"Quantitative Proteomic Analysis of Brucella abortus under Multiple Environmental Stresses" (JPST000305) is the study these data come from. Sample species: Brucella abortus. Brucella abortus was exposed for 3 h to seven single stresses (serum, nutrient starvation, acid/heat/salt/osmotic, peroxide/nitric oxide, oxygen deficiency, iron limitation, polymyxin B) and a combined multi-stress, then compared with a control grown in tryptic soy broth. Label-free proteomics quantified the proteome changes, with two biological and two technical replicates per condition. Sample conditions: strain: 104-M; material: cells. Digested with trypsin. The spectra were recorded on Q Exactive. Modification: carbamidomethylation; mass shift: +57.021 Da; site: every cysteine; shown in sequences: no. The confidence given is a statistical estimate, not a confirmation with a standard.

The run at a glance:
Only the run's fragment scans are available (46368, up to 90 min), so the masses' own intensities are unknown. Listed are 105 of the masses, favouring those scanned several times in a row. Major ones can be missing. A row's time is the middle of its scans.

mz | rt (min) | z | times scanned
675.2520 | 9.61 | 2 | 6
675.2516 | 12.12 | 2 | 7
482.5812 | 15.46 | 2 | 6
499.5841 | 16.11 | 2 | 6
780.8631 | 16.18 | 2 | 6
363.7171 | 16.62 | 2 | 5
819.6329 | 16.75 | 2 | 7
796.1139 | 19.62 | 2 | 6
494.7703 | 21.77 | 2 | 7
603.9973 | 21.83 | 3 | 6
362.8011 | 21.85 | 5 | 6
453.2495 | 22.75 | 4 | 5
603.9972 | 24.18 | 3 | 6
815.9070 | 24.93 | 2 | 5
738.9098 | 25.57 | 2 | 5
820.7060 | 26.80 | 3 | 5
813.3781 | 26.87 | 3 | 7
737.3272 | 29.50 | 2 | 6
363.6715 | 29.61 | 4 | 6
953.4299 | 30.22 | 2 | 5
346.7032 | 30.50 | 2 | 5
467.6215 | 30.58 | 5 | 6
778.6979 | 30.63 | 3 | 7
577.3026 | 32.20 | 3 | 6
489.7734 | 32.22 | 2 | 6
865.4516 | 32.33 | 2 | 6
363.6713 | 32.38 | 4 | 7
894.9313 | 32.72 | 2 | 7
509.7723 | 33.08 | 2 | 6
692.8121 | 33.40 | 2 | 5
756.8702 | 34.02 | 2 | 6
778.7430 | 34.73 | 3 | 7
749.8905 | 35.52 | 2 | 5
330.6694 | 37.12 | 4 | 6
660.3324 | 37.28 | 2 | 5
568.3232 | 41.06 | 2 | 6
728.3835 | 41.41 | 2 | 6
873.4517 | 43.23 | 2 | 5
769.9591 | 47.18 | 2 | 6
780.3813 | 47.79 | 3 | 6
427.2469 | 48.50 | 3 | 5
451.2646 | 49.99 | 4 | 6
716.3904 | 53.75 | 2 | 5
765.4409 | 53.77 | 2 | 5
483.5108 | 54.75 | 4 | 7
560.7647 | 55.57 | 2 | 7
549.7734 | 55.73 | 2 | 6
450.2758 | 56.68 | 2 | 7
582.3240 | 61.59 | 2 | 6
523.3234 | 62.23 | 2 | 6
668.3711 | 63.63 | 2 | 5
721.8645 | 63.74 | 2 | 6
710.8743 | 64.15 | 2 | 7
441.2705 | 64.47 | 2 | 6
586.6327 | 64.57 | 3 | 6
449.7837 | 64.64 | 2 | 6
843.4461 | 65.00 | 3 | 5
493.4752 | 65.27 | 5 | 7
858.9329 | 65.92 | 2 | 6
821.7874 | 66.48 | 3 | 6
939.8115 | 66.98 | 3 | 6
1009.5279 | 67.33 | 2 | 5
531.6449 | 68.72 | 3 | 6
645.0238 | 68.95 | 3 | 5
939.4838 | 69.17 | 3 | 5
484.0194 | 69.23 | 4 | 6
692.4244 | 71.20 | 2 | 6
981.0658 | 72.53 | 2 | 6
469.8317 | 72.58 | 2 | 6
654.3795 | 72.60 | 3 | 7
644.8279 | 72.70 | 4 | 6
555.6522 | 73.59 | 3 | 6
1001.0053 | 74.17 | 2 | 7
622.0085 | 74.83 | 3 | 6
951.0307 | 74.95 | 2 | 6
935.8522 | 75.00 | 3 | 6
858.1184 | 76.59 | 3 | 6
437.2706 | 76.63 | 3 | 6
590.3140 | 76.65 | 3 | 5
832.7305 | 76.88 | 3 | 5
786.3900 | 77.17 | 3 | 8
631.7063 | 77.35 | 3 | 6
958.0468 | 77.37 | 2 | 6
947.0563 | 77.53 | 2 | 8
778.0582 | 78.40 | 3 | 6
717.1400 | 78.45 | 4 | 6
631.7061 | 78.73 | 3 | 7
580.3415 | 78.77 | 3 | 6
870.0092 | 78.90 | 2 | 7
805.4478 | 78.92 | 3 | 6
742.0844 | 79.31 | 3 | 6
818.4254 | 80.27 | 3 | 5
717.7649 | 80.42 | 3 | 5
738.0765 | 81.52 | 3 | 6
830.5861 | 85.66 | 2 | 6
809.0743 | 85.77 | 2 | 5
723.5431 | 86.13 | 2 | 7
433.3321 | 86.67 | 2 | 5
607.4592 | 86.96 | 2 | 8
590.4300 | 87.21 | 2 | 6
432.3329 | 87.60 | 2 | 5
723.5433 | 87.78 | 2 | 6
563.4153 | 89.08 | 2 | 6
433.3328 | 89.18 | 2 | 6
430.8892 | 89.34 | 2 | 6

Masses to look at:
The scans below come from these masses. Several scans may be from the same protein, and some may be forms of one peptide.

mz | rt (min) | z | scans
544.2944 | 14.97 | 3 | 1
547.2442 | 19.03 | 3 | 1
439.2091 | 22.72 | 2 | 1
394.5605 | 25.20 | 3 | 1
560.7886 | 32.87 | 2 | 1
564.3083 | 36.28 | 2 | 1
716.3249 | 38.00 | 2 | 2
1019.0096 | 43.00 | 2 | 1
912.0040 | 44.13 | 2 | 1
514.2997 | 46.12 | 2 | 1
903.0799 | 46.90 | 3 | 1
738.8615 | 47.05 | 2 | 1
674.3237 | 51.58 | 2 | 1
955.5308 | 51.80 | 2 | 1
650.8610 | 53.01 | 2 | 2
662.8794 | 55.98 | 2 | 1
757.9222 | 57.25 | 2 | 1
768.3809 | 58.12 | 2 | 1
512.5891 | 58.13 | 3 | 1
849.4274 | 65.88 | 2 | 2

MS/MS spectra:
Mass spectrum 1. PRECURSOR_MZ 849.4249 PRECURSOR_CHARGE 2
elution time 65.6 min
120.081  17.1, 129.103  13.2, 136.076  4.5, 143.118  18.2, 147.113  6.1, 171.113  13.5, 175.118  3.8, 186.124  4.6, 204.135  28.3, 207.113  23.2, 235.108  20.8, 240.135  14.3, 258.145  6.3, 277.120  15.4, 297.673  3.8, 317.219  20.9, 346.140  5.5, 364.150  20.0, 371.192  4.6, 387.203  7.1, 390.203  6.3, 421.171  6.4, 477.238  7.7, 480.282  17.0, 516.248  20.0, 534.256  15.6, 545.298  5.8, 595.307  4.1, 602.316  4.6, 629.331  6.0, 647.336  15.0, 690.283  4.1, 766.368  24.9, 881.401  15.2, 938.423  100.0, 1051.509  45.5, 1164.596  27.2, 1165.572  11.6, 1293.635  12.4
Explained peaks:
147.113,y1 +K
204.135,y2 +G
317.219,y3 +I
480.282,y4 +Y
595.307,y5 +D
766.368,y7 +GN
881.401,y8 +D
938.423,y9 +G
1051.509,y10 +I
1164.596,y11 +L
1293.635,y12 +E
171.113,b2 +GI
258.145,b3 +S
534.256,b5 +FE
647.336,b6 +L
129.103,y1-H2O
186.124,y2-H2O
240.135,b3-H2O
387.203,b4-H2O
516.248,b5-H2O
629.331,b6-H2O
143.118,a2
207.113,int(SF-CO)
235.108,int(SF)
277.120,int(FE)
346.140,int(SFE-H2O)
364.150,int(SFE)
390.203,int(FEL)
477.238,int(ISFE)
120.081,immonium F
136.076,immonium Y
Peptide call: GISFELIGDGNDYIGK 0.99

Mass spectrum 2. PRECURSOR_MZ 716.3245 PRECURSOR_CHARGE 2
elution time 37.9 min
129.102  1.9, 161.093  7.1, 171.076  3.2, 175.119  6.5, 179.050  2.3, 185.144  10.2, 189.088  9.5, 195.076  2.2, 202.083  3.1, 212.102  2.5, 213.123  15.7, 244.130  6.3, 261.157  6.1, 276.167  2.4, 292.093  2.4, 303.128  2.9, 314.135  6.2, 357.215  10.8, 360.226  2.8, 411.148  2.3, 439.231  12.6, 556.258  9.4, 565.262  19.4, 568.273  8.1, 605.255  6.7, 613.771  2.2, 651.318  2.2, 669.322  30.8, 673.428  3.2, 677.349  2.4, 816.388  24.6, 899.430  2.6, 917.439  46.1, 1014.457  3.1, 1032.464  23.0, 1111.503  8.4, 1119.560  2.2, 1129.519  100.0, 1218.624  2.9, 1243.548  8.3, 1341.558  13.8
Explained peaks:
175.119,y1 +R
276.167,y2 +T
439.231,y3 +Y
568.273,y4 +E
669.322,y5 +T
816.388,y6 +F
917.439,y7 +T
1032.464,y8 +D
1129.519,y9 +P
565.262,y9²⁺
189.088,b2 +TS
303.128,b3 +N
899.430,y7-H2O
1014.457,y8-H2O
1111.503,y9-H2O
556.258,y9-H2O²⁺
613.771,y10-NH3²⁺
171.076,b2-H2O
161.093,a2
202.083,int(SN)
212.102,int(NP)
314.135,int(PDT)
Peptide call: TSNPDTFTEYTR 0.99

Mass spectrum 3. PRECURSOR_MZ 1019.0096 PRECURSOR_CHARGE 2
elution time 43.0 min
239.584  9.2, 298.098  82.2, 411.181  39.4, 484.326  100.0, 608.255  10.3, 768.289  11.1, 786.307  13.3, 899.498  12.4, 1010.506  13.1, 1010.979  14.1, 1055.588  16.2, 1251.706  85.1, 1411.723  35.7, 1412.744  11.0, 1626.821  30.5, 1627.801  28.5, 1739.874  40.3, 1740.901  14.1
Explained peaks:
484.326,y4
899.498,y8
1055.588,y10 +GV
1251.706,y12 +PV
1411.723,y13 +C
1626.821,y15 +NT
298.098,b2 +CH
411.181,b3 +L
786.307,b6 +NTC
608.255,b5-H2O
768.289,b6-H2O
1010.506,p-NH3²⁺
Peptide call: CHLNTCPVGVATQDPVLR 0.90

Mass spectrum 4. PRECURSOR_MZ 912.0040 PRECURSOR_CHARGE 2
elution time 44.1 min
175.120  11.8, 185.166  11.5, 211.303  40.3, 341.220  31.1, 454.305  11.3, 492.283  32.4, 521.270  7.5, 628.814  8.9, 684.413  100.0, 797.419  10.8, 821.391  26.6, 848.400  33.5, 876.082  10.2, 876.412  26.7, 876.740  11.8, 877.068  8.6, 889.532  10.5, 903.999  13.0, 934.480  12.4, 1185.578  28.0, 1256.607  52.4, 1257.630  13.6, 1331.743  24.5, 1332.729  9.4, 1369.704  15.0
Explained peaks:
175.120,y1 +R
521.270,y5
821.391,y7 +HY
934.480,y8 +L
1185.578,y10 +NH
628.814,y11²⁺ +A
1369.704,y12 +I
341.220,b3 +LVQ
454.305,b4 +L
889.532,b8
797.419,y14-NH3²⁺
185.166,a2
Peptide call: LVQLIANHLHYTGSTR 0.99

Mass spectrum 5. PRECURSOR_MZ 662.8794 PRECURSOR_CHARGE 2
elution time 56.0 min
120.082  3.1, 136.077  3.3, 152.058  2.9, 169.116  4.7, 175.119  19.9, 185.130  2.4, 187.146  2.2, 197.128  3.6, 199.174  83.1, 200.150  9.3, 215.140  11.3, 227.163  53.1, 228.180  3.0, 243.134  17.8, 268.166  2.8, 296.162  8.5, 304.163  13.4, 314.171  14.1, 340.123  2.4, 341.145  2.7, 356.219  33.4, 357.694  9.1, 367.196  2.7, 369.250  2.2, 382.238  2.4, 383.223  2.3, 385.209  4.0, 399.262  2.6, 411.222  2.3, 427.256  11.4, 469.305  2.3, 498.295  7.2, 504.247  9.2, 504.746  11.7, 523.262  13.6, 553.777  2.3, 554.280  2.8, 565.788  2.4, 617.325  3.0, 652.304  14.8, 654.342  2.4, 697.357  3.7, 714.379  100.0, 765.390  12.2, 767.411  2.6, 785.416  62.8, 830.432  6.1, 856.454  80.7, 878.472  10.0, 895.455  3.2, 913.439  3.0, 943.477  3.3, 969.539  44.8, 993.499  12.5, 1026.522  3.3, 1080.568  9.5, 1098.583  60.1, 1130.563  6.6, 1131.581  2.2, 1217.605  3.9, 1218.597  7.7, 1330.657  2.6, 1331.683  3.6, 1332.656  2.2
Explained peaks:
175.119,y1 +R
304.163,y2 +E
617.325,y5 +ALE
714.379,y6 +P
357.694,y6²⁺
785.416,y7 +A
856.454,y8 +A
969.539,y9 +L
1098.583,y10 +E
356.219,b3 +LIE
469.305,b4 +L
697.357,y6-NH3
767.411,y7-H2O
1080.568,y10-H2O
185.130,int(LA)
215.140,int(IE-CO)
243.134,int(IE)
296.162,int(ELA-H2O)
314.171,int(ELA)
385.209,int(ELAA)
411.222,int(PALE)
427.256,int(IELA)
Peptide call: LIELAAPALEER 0.99
Looks chimeric with: VPENTLLSHDLLEGGYAR/3 at m/z 662.01, with b2 197.128, y5 523.262, y6 652.304, y7 765.390, y8 878.472, y9 993.499, y10 1130.563

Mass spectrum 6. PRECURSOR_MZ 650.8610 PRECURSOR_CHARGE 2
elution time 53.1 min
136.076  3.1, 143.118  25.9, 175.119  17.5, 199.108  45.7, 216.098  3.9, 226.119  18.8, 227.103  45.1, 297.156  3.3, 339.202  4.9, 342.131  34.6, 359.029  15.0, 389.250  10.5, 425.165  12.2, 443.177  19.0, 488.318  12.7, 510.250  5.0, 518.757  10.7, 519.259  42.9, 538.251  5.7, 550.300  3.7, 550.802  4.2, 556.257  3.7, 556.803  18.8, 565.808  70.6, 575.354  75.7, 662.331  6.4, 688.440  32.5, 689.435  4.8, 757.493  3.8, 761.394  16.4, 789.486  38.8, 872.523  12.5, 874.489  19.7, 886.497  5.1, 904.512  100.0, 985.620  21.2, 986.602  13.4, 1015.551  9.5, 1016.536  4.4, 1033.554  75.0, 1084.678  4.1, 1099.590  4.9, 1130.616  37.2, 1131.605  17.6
Explained peaks:
175.119,y1 +R
389.250,y3 +TL
488.318,y4 +V
575.354,y5 +S
688.440,y6 +I
789.486,y7 +T
904.512,y8 +D
1033.554,y9 +E
1130.616,y10 +P
565.808,y10²⁺
886.497,y8-H2O
1015.551,y9-H2O
1016.536,y9-NH3
556.803,y10-H2O²⁺
143.118,a2
199.108,int(PE-CO)
227.103,int(PE)
342.131,int(PED)
443.177,int(PEDT)
Peptide call: GLPEDTISVTLR 0.99

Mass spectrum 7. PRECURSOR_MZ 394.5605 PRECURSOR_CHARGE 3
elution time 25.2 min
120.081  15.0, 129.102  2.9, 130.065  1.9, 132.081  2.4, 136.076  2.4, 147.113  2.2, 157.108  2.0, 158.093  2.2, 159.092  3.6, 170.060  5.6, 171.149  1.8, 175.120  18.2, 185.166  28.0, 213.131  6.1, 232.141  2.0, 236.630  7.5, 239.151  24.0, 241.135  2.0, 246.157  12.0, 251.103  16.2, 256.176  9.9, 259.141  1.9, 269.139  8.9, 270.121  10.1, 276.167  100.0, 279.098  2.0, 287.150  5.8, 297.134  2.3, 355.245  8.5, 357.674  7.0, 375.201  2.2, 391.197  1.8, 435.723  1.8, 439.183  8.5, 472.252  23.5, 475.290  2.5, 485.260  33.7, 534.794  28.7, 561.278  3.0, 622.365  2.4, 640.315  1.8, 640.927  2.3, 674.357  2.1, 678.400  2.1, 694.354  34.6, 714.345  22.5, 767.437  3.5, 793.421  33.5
Explained peaks:
175.120,y1 +R
276.167,y2 +T
391.197,y3 +D
714.345,y6 +PPE
357.674,y6²⁺
435.723,y7²⁺ +R
485.260,y8²⁺ +V
534.794,y9²⁺ +V
157.108,y1-H2O
158.093,y1-NH3
259.141,y2-NH3
185.166,a2
256.176,int(VR)
355.245,int(VVR)
439.183,int(PPED)
Peptide call: IVVRPPEDTR 0.99

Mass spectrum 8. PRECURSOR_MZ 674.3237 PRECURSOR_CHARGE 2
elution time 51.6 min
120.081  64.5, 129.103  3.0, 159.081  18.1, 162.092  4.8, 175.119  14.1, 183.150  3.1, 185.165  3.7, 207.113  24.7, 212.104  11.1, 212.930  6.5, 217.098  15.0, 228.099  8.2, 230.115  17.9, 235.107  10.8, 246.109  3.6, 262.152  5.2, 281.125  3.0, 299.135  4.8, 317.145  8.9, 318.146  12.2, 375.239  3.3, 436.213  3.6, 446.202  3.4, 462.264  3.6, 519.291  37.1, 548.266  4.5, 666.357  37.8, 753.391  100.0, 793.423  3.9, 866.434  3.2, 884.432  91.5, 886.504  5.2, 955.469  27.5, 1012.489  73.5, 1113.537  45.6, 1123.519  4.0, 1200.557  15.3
Explained peaks:
175.119,y1 +R
262.152,y2 +S
375.239,y3 +I
462.264,y4 +S
519.291,y5 +G
666.357,y6 +F
753.391,y7 +S
884.432,y8 +M
955.469,y9 +A
1012.489,y10 +G
1113.537,y11 +T
1200.557,y12 +S
235.107,b2 +FS
548.266,y11-H2O²⁺
217.098,b2-H2O
318.146,b3-H2O
446.202,b5-H2O
207.113,a2
212.104,int(TGA-H2O)
228.099,int(STG-H2O)
230.115,int(TGA)
246.109,int(STG)
317.145,int(STGA)
120.081,immonium F
Peptide call: FSTGAMSFGSISR 0.99

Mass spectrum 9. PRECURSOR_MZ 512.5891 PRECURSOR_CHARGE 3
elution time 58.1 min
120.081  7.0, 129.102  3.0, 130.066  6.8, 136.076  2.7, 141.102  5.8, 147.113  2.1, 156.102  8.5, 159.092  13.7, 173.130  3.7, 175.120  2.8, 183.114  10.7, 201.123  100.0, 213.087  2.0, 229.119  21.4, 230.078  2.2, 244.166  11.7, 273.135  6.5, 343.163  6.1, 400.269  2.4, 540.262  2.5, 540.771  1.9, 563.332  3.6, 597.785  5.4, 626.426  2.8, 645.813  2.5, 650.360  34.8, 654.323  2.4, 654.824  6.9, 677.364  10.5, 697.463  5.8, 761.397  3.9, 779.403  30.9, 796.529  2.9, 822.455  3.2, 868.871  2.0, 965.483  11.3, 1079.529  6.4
Explained peaks:
147.113,y1 +K
244.166,y2 +P
400.269,y3 +R
563.332,y4 +Y
650.360,y5 +S
779.403,y6 +E
965.483,y7 +W
1079.529,y8 +N
540.262,y8²⁺
597.785,y9²⁺ +D
654.323,y10²⁺ +L
229.119,b2 +DI
129.102,y1-H2O
761.397,y6-H2O
645.813,y10-NH3²⁺
201.123,a2
230.078,int(DN)
343.163,int(LDN)
136.076,immonium Y
159.092,immonium W
Peptide call: DILDNWESYRPK 0.99

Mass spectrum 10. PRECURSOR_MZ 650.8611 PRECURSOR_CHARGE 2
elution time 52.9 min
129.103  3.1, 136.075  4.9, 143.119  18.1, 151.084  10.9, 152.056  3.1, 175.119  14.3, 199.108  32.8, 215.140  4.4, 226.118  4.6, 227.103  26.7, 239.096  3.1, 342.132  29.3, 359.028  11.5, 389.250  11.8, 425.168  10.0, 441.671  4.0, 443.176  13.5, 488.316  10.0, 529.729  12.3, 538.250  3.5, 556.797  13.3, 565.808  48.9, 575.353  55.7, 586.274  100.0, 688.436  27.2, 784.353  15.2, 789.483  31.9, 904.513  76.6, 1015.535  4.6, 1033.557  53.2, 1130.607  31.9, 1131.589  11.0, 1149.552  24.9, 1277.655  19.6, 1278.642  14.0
The same precursor as scan 6 and at about the same time. Recurring here: that scan's y4, y5, y6, y7, y8, y9, y10 and y10²⁺.
Explained peaks:
175.119,y1 +R
389.250,y3 +TL
488.316,y4 +V
575.353,y5 +S
688.436,y6 +I
789.483,y7 +T
904.513,y8 +D
1033.557,y9 +E
1130.607,y10 +P
565.808,y10²⁺
1015.535,y9-H2O
556.797,y10-H2O²⁺
143.119,a2
199.108,int(PE-CO)
215.140,int(TI)
227.103,int(PE)
342.132,int(PED)
443.176,int(PEDT)
Peptide call: GLPEDTISVTLR 0.99

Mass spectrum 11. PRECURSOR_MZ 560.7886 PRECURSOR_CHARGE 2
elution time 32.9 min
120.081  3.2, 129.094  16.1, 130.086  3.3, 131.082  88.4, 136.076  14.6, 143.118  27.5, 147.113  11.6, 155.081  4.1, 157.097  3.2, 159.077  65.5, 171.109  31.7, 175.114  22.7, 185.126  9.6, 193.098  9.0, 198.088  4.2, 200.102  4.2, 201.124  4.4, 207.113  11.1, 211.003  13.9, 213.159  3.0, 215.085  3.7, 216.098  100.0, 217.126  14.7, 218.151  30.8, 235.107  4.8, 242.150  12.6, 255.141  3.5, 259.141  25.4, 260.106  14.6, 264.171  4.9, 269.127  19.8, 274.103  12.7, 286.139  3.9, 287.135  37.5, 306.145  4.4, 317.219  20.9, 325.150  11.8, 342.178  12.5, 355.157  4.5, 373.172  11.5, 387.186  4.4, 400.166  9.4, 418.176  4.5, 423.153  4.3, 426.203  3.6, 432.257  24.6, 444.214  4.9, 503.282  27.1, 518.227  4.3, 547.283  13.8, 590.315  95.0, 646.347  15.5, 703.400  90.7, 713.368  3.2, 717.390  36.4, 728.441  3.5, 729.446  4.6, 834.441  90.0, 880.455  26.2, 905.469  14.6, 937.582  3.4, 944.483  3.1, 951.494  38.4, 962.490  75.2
Explained peaks:
147.113,y1 +K
218.151,y2 +A
317.219,y3 +V
503.282,y5 +GE
590.315,y6 +S
703.400,y7 +L
834.441,y8 +M
962.490,y10 +GA
159.077,b2 +SA
216.098,b3 +G
287.135,b4 +A
418.176,b5 +M
130.086,y1-NH3
201.124,y2-NH3
944.483,y10-H2O
198.088,b3-H2O
269.127,b4-H2O
400.166,b5-H2O
131.082,a2
259.141,a4
200.102,int(AGA)
260.106,int(GAM)
274.103,int(SGE)
286.139,int(GEV)
373.172,int(SGEV)
387.186,int(LSGE)
Peptide call: SAGAMLSGEVAK 0.99
Looks chimeric with: AVAYAVDGTVR/2 at m/z 561.30, with b3 242.150, y4 432.257, y5 547.283, y7 717.390, y8 880.455, y9 951.494

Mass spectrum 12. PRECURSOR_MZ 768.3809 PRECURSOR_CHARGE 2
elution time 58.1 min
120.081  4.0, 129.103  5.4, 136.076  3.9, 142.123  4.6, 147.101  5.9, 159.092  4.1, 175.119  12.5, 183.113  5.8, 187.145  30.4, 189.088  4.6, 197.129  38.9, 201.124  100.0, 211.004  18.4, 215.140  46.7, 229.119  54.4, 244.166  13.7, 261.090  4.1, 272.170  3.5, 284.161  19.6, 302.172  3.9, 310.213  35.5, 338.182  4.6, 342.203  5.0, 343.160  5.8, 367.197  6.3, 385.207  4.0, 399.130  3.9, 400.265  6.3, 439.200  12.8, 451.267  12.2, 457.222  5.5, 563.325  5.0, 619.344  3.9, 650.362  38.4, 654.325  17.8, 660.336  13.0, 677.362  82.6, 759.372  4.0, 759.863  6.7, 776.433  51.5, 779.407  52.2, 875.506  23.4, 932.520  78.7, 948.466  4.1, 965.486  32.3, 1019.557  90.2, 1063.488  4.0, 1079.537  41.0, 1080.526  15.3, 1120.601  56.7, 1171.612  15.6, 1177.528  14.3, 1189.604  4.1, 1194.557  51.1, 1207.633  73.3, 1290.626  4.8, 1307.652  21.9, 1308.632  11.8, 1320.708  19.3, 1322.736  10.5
Same neutral mass as scan 9, in a different charge state and at about the same time. Recurring here: scan 9's y2, y3, y4, y5, y6, y7, y8 and y10²⁺.
Explained peaks:
244.166,y2 +PK
400.265,y3 +R
563.325,y4 +Y
650.362,y5 +S
779.407,y6 +E
965.486,y7 +W
1079.537,y8 +N
1194.557,y9 +D
1307.652,y10 +L
654.325,y10²⁺
229.119,b2 +DI
342.203,b3 +L
129.103,y1-H2O
948.466,y7-NH3
1177.528,y9-NH3
1290.626,y10-NH3
201.124,a2
759.372,p-H2O²⁺
759.863,p-NH3²⁺
343.160,int(LDN)
136.076,immonium Y
159.092,immonium W
Peptide call: DILDNWESYRPK 0.99
Looks chimeric with: ITLSTSGVVPEIYR/2 at m/z 767.93, with y1 175.119, b2 215.140, y2 338.182, y3 451.267, y5 677.362, y6 776.433, y7 875.506, y8 932.520, y9 1019.557, y10 1120.601, y11 1207.633

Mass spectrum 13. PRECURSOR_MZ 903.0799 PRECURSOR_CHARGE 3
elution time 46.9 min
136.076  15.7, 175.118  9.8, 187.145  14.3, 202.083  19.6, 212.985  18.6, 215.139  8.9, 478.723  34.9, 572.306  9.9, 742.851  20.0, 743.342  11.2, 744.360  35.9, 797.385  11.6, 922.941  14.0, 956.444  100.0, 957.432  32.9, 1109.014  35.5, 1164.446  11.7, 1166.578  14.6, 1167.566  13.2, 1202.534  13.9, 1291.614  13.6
Explained peaks:
175.118,y1 +R
744.360,y7
956.444,y9 +PD
478.723,y9²⁺
1166.578,y11 +PL
922.941,y16²⁺
1109.014,y20²⁺
202.083,b2 +SN
136.076,immonium Y
Peptide call: SNTGEGGEEPDRFYPLPDGTANPER picked at isotope +2 0.90

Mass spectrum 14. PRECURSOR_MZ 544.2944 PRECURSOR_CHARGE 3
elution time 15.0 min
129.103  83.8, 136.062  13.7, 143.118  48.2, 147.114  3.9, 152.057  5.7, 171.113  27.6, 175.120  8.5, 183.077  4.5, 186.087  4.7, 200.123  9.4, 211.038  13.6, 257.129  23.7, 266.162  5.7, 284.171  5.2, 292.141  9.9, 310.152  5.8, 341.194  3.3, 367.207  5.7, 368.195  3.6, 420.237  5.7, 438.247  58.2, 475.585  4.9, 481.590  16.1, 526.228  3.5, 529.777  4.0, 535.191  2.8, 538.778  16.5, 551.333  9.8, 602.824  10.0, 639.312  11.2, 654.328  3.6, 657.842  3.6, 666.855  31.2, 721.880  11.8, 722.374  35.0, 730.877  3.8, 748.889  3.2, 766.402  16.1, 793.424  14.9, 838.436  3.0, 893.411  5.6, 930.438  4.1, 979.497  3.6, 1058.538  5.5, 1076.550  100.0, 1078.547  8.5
Explained peaks:
147.114,y1 +K
284.171,y2 +H
341.194,y3 +G
438.247,y4 +P
551.333,y5 +L
793.424,y8 +GGQ
979.497,y10 +GE
1076.550,y11 +P
538.778,y11²⁺
602.824,y12²⁺ +K
666.855,y14²⁺ +GA
730.877,y15²⁺ +Q
766.402,y16²⁺ +A
171.113,b2 +VA
838.436,b9
129.103,y1-H2O
266.162,y2-H2O
420.237,y4-H2O
1058.538,y11-H2O
529.777,y11-H2O²⁺
657.842,y14-H2O²⁺
721.880,y15-H2O²⁺
722.374,y15-NH3²⁺
143.118,a2
186.087,int(QG)
292.141,int(PGH)
526.228,int(PGEGGQ)
Peptide call: VAQGAKPGEGGQLPGHK 0.99

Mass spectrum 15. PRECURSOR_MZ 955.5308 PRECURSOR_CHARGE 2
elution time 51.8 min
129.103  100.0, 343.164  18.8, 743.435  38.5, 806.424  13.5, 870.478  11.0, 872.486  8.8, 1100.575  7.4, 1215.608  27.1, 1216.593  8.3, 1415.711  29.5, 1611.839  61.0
Explained peaks:
743.435,y7
872.486,y8 +E
1100.575,y10 +EV
1215.608,y11 +D
1415.711,y13 +SI
1611.839,y15 +PV
806.424,y15²⁺
870.478,y16²⁺ +K
129.103,y1-H2O
Peptide call: GLKPVSIDEVEPATDIVK 0.90

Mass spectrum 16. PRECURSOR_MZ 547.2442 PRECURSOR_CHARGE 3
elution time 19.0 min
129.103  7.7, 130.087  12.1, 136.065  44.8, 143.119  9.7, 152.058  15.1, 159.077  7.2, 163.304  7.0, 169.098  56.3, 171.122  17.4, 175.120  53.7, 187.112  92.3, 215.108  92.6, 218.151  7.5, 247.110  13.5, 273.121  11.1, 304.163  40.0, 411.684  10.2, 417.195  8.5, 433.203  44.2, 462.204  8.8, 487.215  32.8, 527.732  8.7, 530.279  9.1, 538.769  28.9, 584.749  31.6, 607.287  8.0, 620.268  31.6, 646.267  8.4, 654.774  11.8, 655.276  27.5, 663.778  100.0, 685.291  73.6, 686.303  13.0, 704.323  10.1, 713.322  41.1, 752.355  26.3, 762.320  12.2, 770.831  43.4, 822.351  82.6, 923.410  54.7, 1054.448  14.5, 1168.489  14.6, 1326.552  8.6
Explained peaks:
175.120,y1 +R
304.163,y2 +E
433.203,y3 +E
685.291,y5 +HD
822.351,y6 +H
411.684,y6²⁺
923.410,y7 +T
462.204,y7²⁺
1054.448,y8 +M
527.732,y8²⁺
1168.489,y9 +N
584.749,y9²⁺
620.268,y10²⁺ +A
1326.552,y11 +S
663.778,y11²⁺
713.322,y12²⁺ +V
770.831,y13²⁺ +D
215.108,b2 +VD
654.774,y11-H2O²⁺
655.276,y11-NH3²⁺
704.323,y12-H2O²⁺
762.320,y13-NH3²⁺
187.112,a2
159.077,int(SA)
273.121,int(SAN)
Peptide call: VDVSANMTHHDEER 0.99

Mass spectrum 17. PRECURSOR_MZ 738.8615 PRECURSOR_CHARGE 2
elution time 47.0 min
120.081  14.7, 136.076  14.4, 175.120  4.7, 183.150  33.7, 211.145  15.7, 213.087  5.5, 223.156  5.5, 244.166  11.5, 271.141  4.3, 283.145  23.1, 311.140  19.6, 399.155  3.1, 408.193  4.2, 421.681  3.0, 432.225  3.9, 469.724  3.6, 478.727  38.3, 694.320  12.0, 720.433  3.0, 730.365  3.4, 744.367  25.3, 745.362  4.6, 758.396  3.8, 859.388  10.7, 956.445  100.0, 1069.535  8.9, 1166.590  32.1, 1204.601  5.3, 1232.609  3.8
Explained peaks:
175.120,y1 +R
744.367,y7
859.388,y8 +D
956.445,y9 +P
478.727,y9²⁺
1069.535,y10 +L
1166.590,y11 +P
311.140,b2 +FY
408.193,b3 +P
421.681,y8-NH3²⁺
469.724,y9-H2O²⁺
283.145,a2
183.150,int(PL-CO)
211.145,int(PL)
213.087,int(PD)
120.081,immonium F
136.076,immonium Y
Peptide call: FYPLPDGTANPER 0.99

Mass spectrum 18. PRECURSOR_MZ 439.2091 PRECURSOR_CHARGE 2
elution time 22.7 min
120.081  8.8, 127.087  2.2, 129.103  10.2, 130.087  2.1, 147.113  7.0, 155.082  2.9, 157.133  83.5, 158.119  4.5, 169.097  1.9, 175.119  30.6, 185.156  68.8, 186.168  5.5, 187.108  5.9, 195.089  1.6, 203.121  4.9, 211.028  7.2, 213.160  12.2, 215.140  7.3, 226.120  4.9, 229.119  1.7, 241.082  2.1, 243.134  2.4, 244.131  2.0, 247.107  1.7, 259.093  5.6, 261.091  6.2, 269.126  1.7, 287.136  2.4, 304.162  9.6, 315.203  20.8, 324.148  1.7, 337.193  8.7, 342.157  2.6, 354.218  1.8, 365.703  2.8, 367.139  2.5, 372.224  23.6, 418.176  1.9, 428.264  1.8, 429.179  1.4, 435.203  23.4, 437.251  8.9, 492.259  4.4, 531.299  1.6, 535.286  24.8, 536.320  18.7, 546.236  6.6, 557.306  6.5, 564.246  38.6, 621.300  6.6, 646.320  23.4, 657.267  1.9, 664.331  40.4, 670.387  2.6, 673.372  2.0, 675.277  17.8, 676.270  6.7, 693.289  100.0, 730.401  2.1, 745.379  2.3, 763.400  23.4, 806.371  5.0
Explained peaks:
175.119,y1 +R
304.162,y2 +E
435.203,y3 +M
564.246,y4 +E
693.289,y5 +E
806.371,y6 +L
287.136,y2-NH3
418.176,y3-NH3
546.236,y4-H2O
675.277,y5-H2O
157.133,a2
215.140,int(LE-CO)
241.082,int(EE-H2O)
243.134,int(LE)
259.093,int(EE)
261.091,int(EM)
Peptide call: ALEEMER 0.99
Looks chimeric with: IVEYGPAK/2 at m/z 438.75, with y1 147.113, b2 213.160, y3 315.203, y4 372.224, y5 535.286, y6 664.331, y7 763.400

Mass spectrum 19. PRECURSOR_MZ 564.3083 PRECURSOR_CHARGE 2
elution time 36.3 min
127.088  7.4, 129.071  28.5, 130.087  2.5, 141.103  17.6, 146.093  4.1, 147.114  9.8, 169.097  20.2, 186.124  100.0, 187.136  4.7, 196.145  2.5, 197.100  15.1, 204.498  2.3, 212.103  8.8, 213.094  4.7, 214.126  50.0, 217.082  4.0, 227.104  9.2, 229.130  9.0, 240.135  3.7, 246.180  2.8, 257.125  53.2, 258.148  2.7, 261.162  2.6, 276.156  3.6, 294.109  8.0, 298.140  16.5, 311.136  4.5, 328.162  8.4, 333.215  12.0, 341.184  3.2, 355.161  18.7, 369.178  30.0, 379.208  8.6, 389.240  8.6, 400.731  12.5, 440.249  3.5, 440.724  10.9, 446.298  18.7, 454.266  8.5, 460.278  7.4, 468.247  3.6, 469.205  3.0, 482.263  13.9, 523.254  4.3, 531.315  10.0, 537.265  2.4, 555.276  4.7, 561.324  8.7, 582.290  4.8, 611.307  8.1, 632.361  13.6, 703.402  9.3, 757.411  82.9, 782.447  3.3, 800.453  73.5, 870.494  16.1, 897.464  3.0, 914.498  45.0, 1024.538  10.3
Explained peaks:
147.114,y1 +K
246.180,y2 +V
333.215,y3 +S
446.298,y4 +I
561.324,y5 +D
632.361,y6 +A
703.402,y7 +A
800.453,y8 +P
400.731,y8²⁺
914.498,y9 +N
328.162,b3 +NVN
130.087,y1-NH3
782.447,y8-H2O
897.464,y9-NH3
311.136,b3-NH3
186.124,a2
240.135,int(PAA)
355.161,int(PAAD)
468.247,int(PAADI)
555.276,int(PAADIS)
Peptide call: NVNPAADISVK 0.99
Looks chimeric with: GAQLPEAAIEK/2 at m/z 563.81, with b3 257.125, y2 276.156, y3 389.240, y4 460.278, y5 531.315, y7 757.411, y8 870.494

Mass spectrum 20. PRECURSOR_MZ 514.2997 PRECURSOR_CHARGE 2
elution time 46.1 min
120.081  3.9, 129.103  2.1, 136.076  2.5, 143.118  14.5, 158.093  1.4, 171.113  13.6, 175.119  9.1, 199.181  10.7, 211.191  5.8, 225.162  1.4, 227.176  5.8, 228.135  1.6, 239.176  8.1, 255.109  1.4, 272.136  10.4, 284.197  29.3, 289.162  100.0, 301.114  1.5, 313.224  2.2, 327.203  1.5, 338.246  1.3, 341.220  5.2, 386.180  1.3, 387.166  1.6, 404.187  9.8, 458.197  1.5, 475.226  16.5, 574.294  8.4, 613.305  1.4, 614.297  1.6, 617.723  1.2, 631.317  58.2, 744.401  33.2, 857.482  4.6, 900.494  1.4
Explained peaks:
175.119,y1 +R
744.401,y7
857.482,y8 +L
171.113,b2 +VA
284.197,b3 +L
158.093,y1-NH3
143.118,a2
228.135,int(GGL)
341.220,int(LQV)
Peptide call: VALQVDGGLR 0.45

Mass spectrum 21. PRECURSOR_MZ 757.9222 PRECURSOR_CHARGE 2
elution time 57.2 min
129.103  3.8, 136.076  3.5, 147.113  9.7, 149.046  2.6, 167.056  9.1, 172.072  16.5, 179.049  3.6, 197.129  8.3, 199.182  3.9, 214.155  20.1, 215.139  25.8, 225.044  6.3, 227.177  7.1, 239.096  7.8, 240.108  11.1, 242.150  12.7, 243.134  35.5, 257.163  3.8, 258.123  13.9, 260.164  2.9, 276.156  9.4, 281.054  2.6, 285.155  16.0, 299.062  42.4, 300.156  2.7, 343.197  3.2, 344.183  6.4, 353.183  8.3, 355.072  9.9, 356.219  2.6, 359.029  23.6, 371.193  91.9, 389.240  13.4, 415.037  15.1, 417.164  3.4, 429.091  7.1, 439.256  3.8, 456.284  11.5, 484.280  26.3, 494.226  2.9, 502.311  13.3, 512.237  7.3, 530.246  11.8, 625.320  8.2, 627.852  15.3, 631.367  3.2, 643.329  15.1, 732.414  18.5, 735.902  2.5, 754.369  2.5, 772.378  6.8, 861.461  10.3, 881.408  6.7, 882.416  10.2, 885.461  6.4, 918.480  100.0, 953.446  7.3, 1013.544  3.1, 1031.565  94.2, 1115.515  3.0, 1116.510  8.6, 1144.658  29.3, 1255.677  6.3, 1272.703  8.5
Explained peaks:
147.113,y1 +K
276.156,y2 +E
389.240,y3 +L
631.367,y5 +EL
732.414,y6 +T
861.461,y7 +E
918.480,y8 +G
1031.565,y9 +I
1144.658,y10 +I
1272.703,y11 +Q
243.134,b2 +LE
371.193,b3 +Q
484.280,b4 +I
129.103,y1-H2O
1013.544,y9-H2O
1255.677,y11-NH3
627.852,y11-H2O²⁺
353.183,b3-H2O
215.139,a2
343.197,a3
456.284,a4
199.182,int(II-CO)
214.155,int(QI-CO)
227.177,int(II)
242.150,int(QI)
300.156,int(IGE)
344.183,int(TEL)
356.219,int(ELL)
417.164,int(GETE)
Peptide call: LEQIIGETELLEK 0.99

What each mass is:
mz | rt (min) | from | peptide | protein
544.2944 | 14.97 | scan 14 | VAQGAKPGEGGQLPGHK | gltB
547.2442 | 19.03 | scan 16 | VDVSANMTHHDEER | gltB
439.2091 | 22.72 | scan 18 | ALEEMER | gltB
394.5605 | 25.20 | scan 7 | IVVRPPEDTR | gltB
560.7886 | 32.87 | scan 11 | SAGAMLSGEVAK | gltB
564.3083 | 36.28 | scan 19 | NVNPAADISVK | gltB
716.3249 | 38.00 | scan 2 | TSNPDTFTEYTR | gltB
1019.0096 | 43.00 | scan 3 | CHLNTCPVGVATQDPVLR | gltB
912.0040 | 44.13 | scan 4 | LVQLIANHLHYTGSTR | gltB
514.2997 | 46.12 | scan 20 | VALQVDGGLR (only a guess) | gltB, if the peptide is right
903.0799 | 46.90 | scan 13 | SNTGEGGEEPDRFYPLPDGTANPER picked at isotope +2 | gltB
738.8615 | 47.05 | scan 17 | FYPLPDGTANPER | gltB
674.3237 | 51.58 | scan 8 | FSTGAMSFGSISR | gltB
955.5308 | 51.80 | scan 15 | GLKPVSIDEVEPATDIVK | gltB
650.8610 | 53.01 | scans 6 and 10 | GLPEDTISVTLR | gltB
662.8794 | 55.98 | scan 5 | LIELAAPALEER | gltB
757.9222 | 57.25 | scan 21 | LEQIIGETELLEK | gltB
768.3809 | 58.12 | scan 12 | DILDNWESYRPK | gltB
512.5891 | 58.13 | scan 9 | DILDNWESYRPK | gltB
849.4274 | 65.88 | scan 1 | GISFELIGDGNDYIGK | gltB

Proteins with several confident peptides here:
- Scans 1, 2, 3, 4, 5, 6, 7, 8, 9, 10, 11, 12, 13, 14, 15, 16, 17, 18, 19 and 21: 18 peptides of Glutamate synthase [NADPH] large chain (gltB, Q57A29). These scans cover residues 871-882, 907-924, 926-938, 955-979, 1007-1023, 1064-1074, 1183-1200, 1233-1245, 1291-1302, 1317-1328, 1334-1345, 1359-1374, 1381-1390, 1514-1543, 1546-1557 and 1569-1575 of its 1583 residues. Scan 20 may belong here too.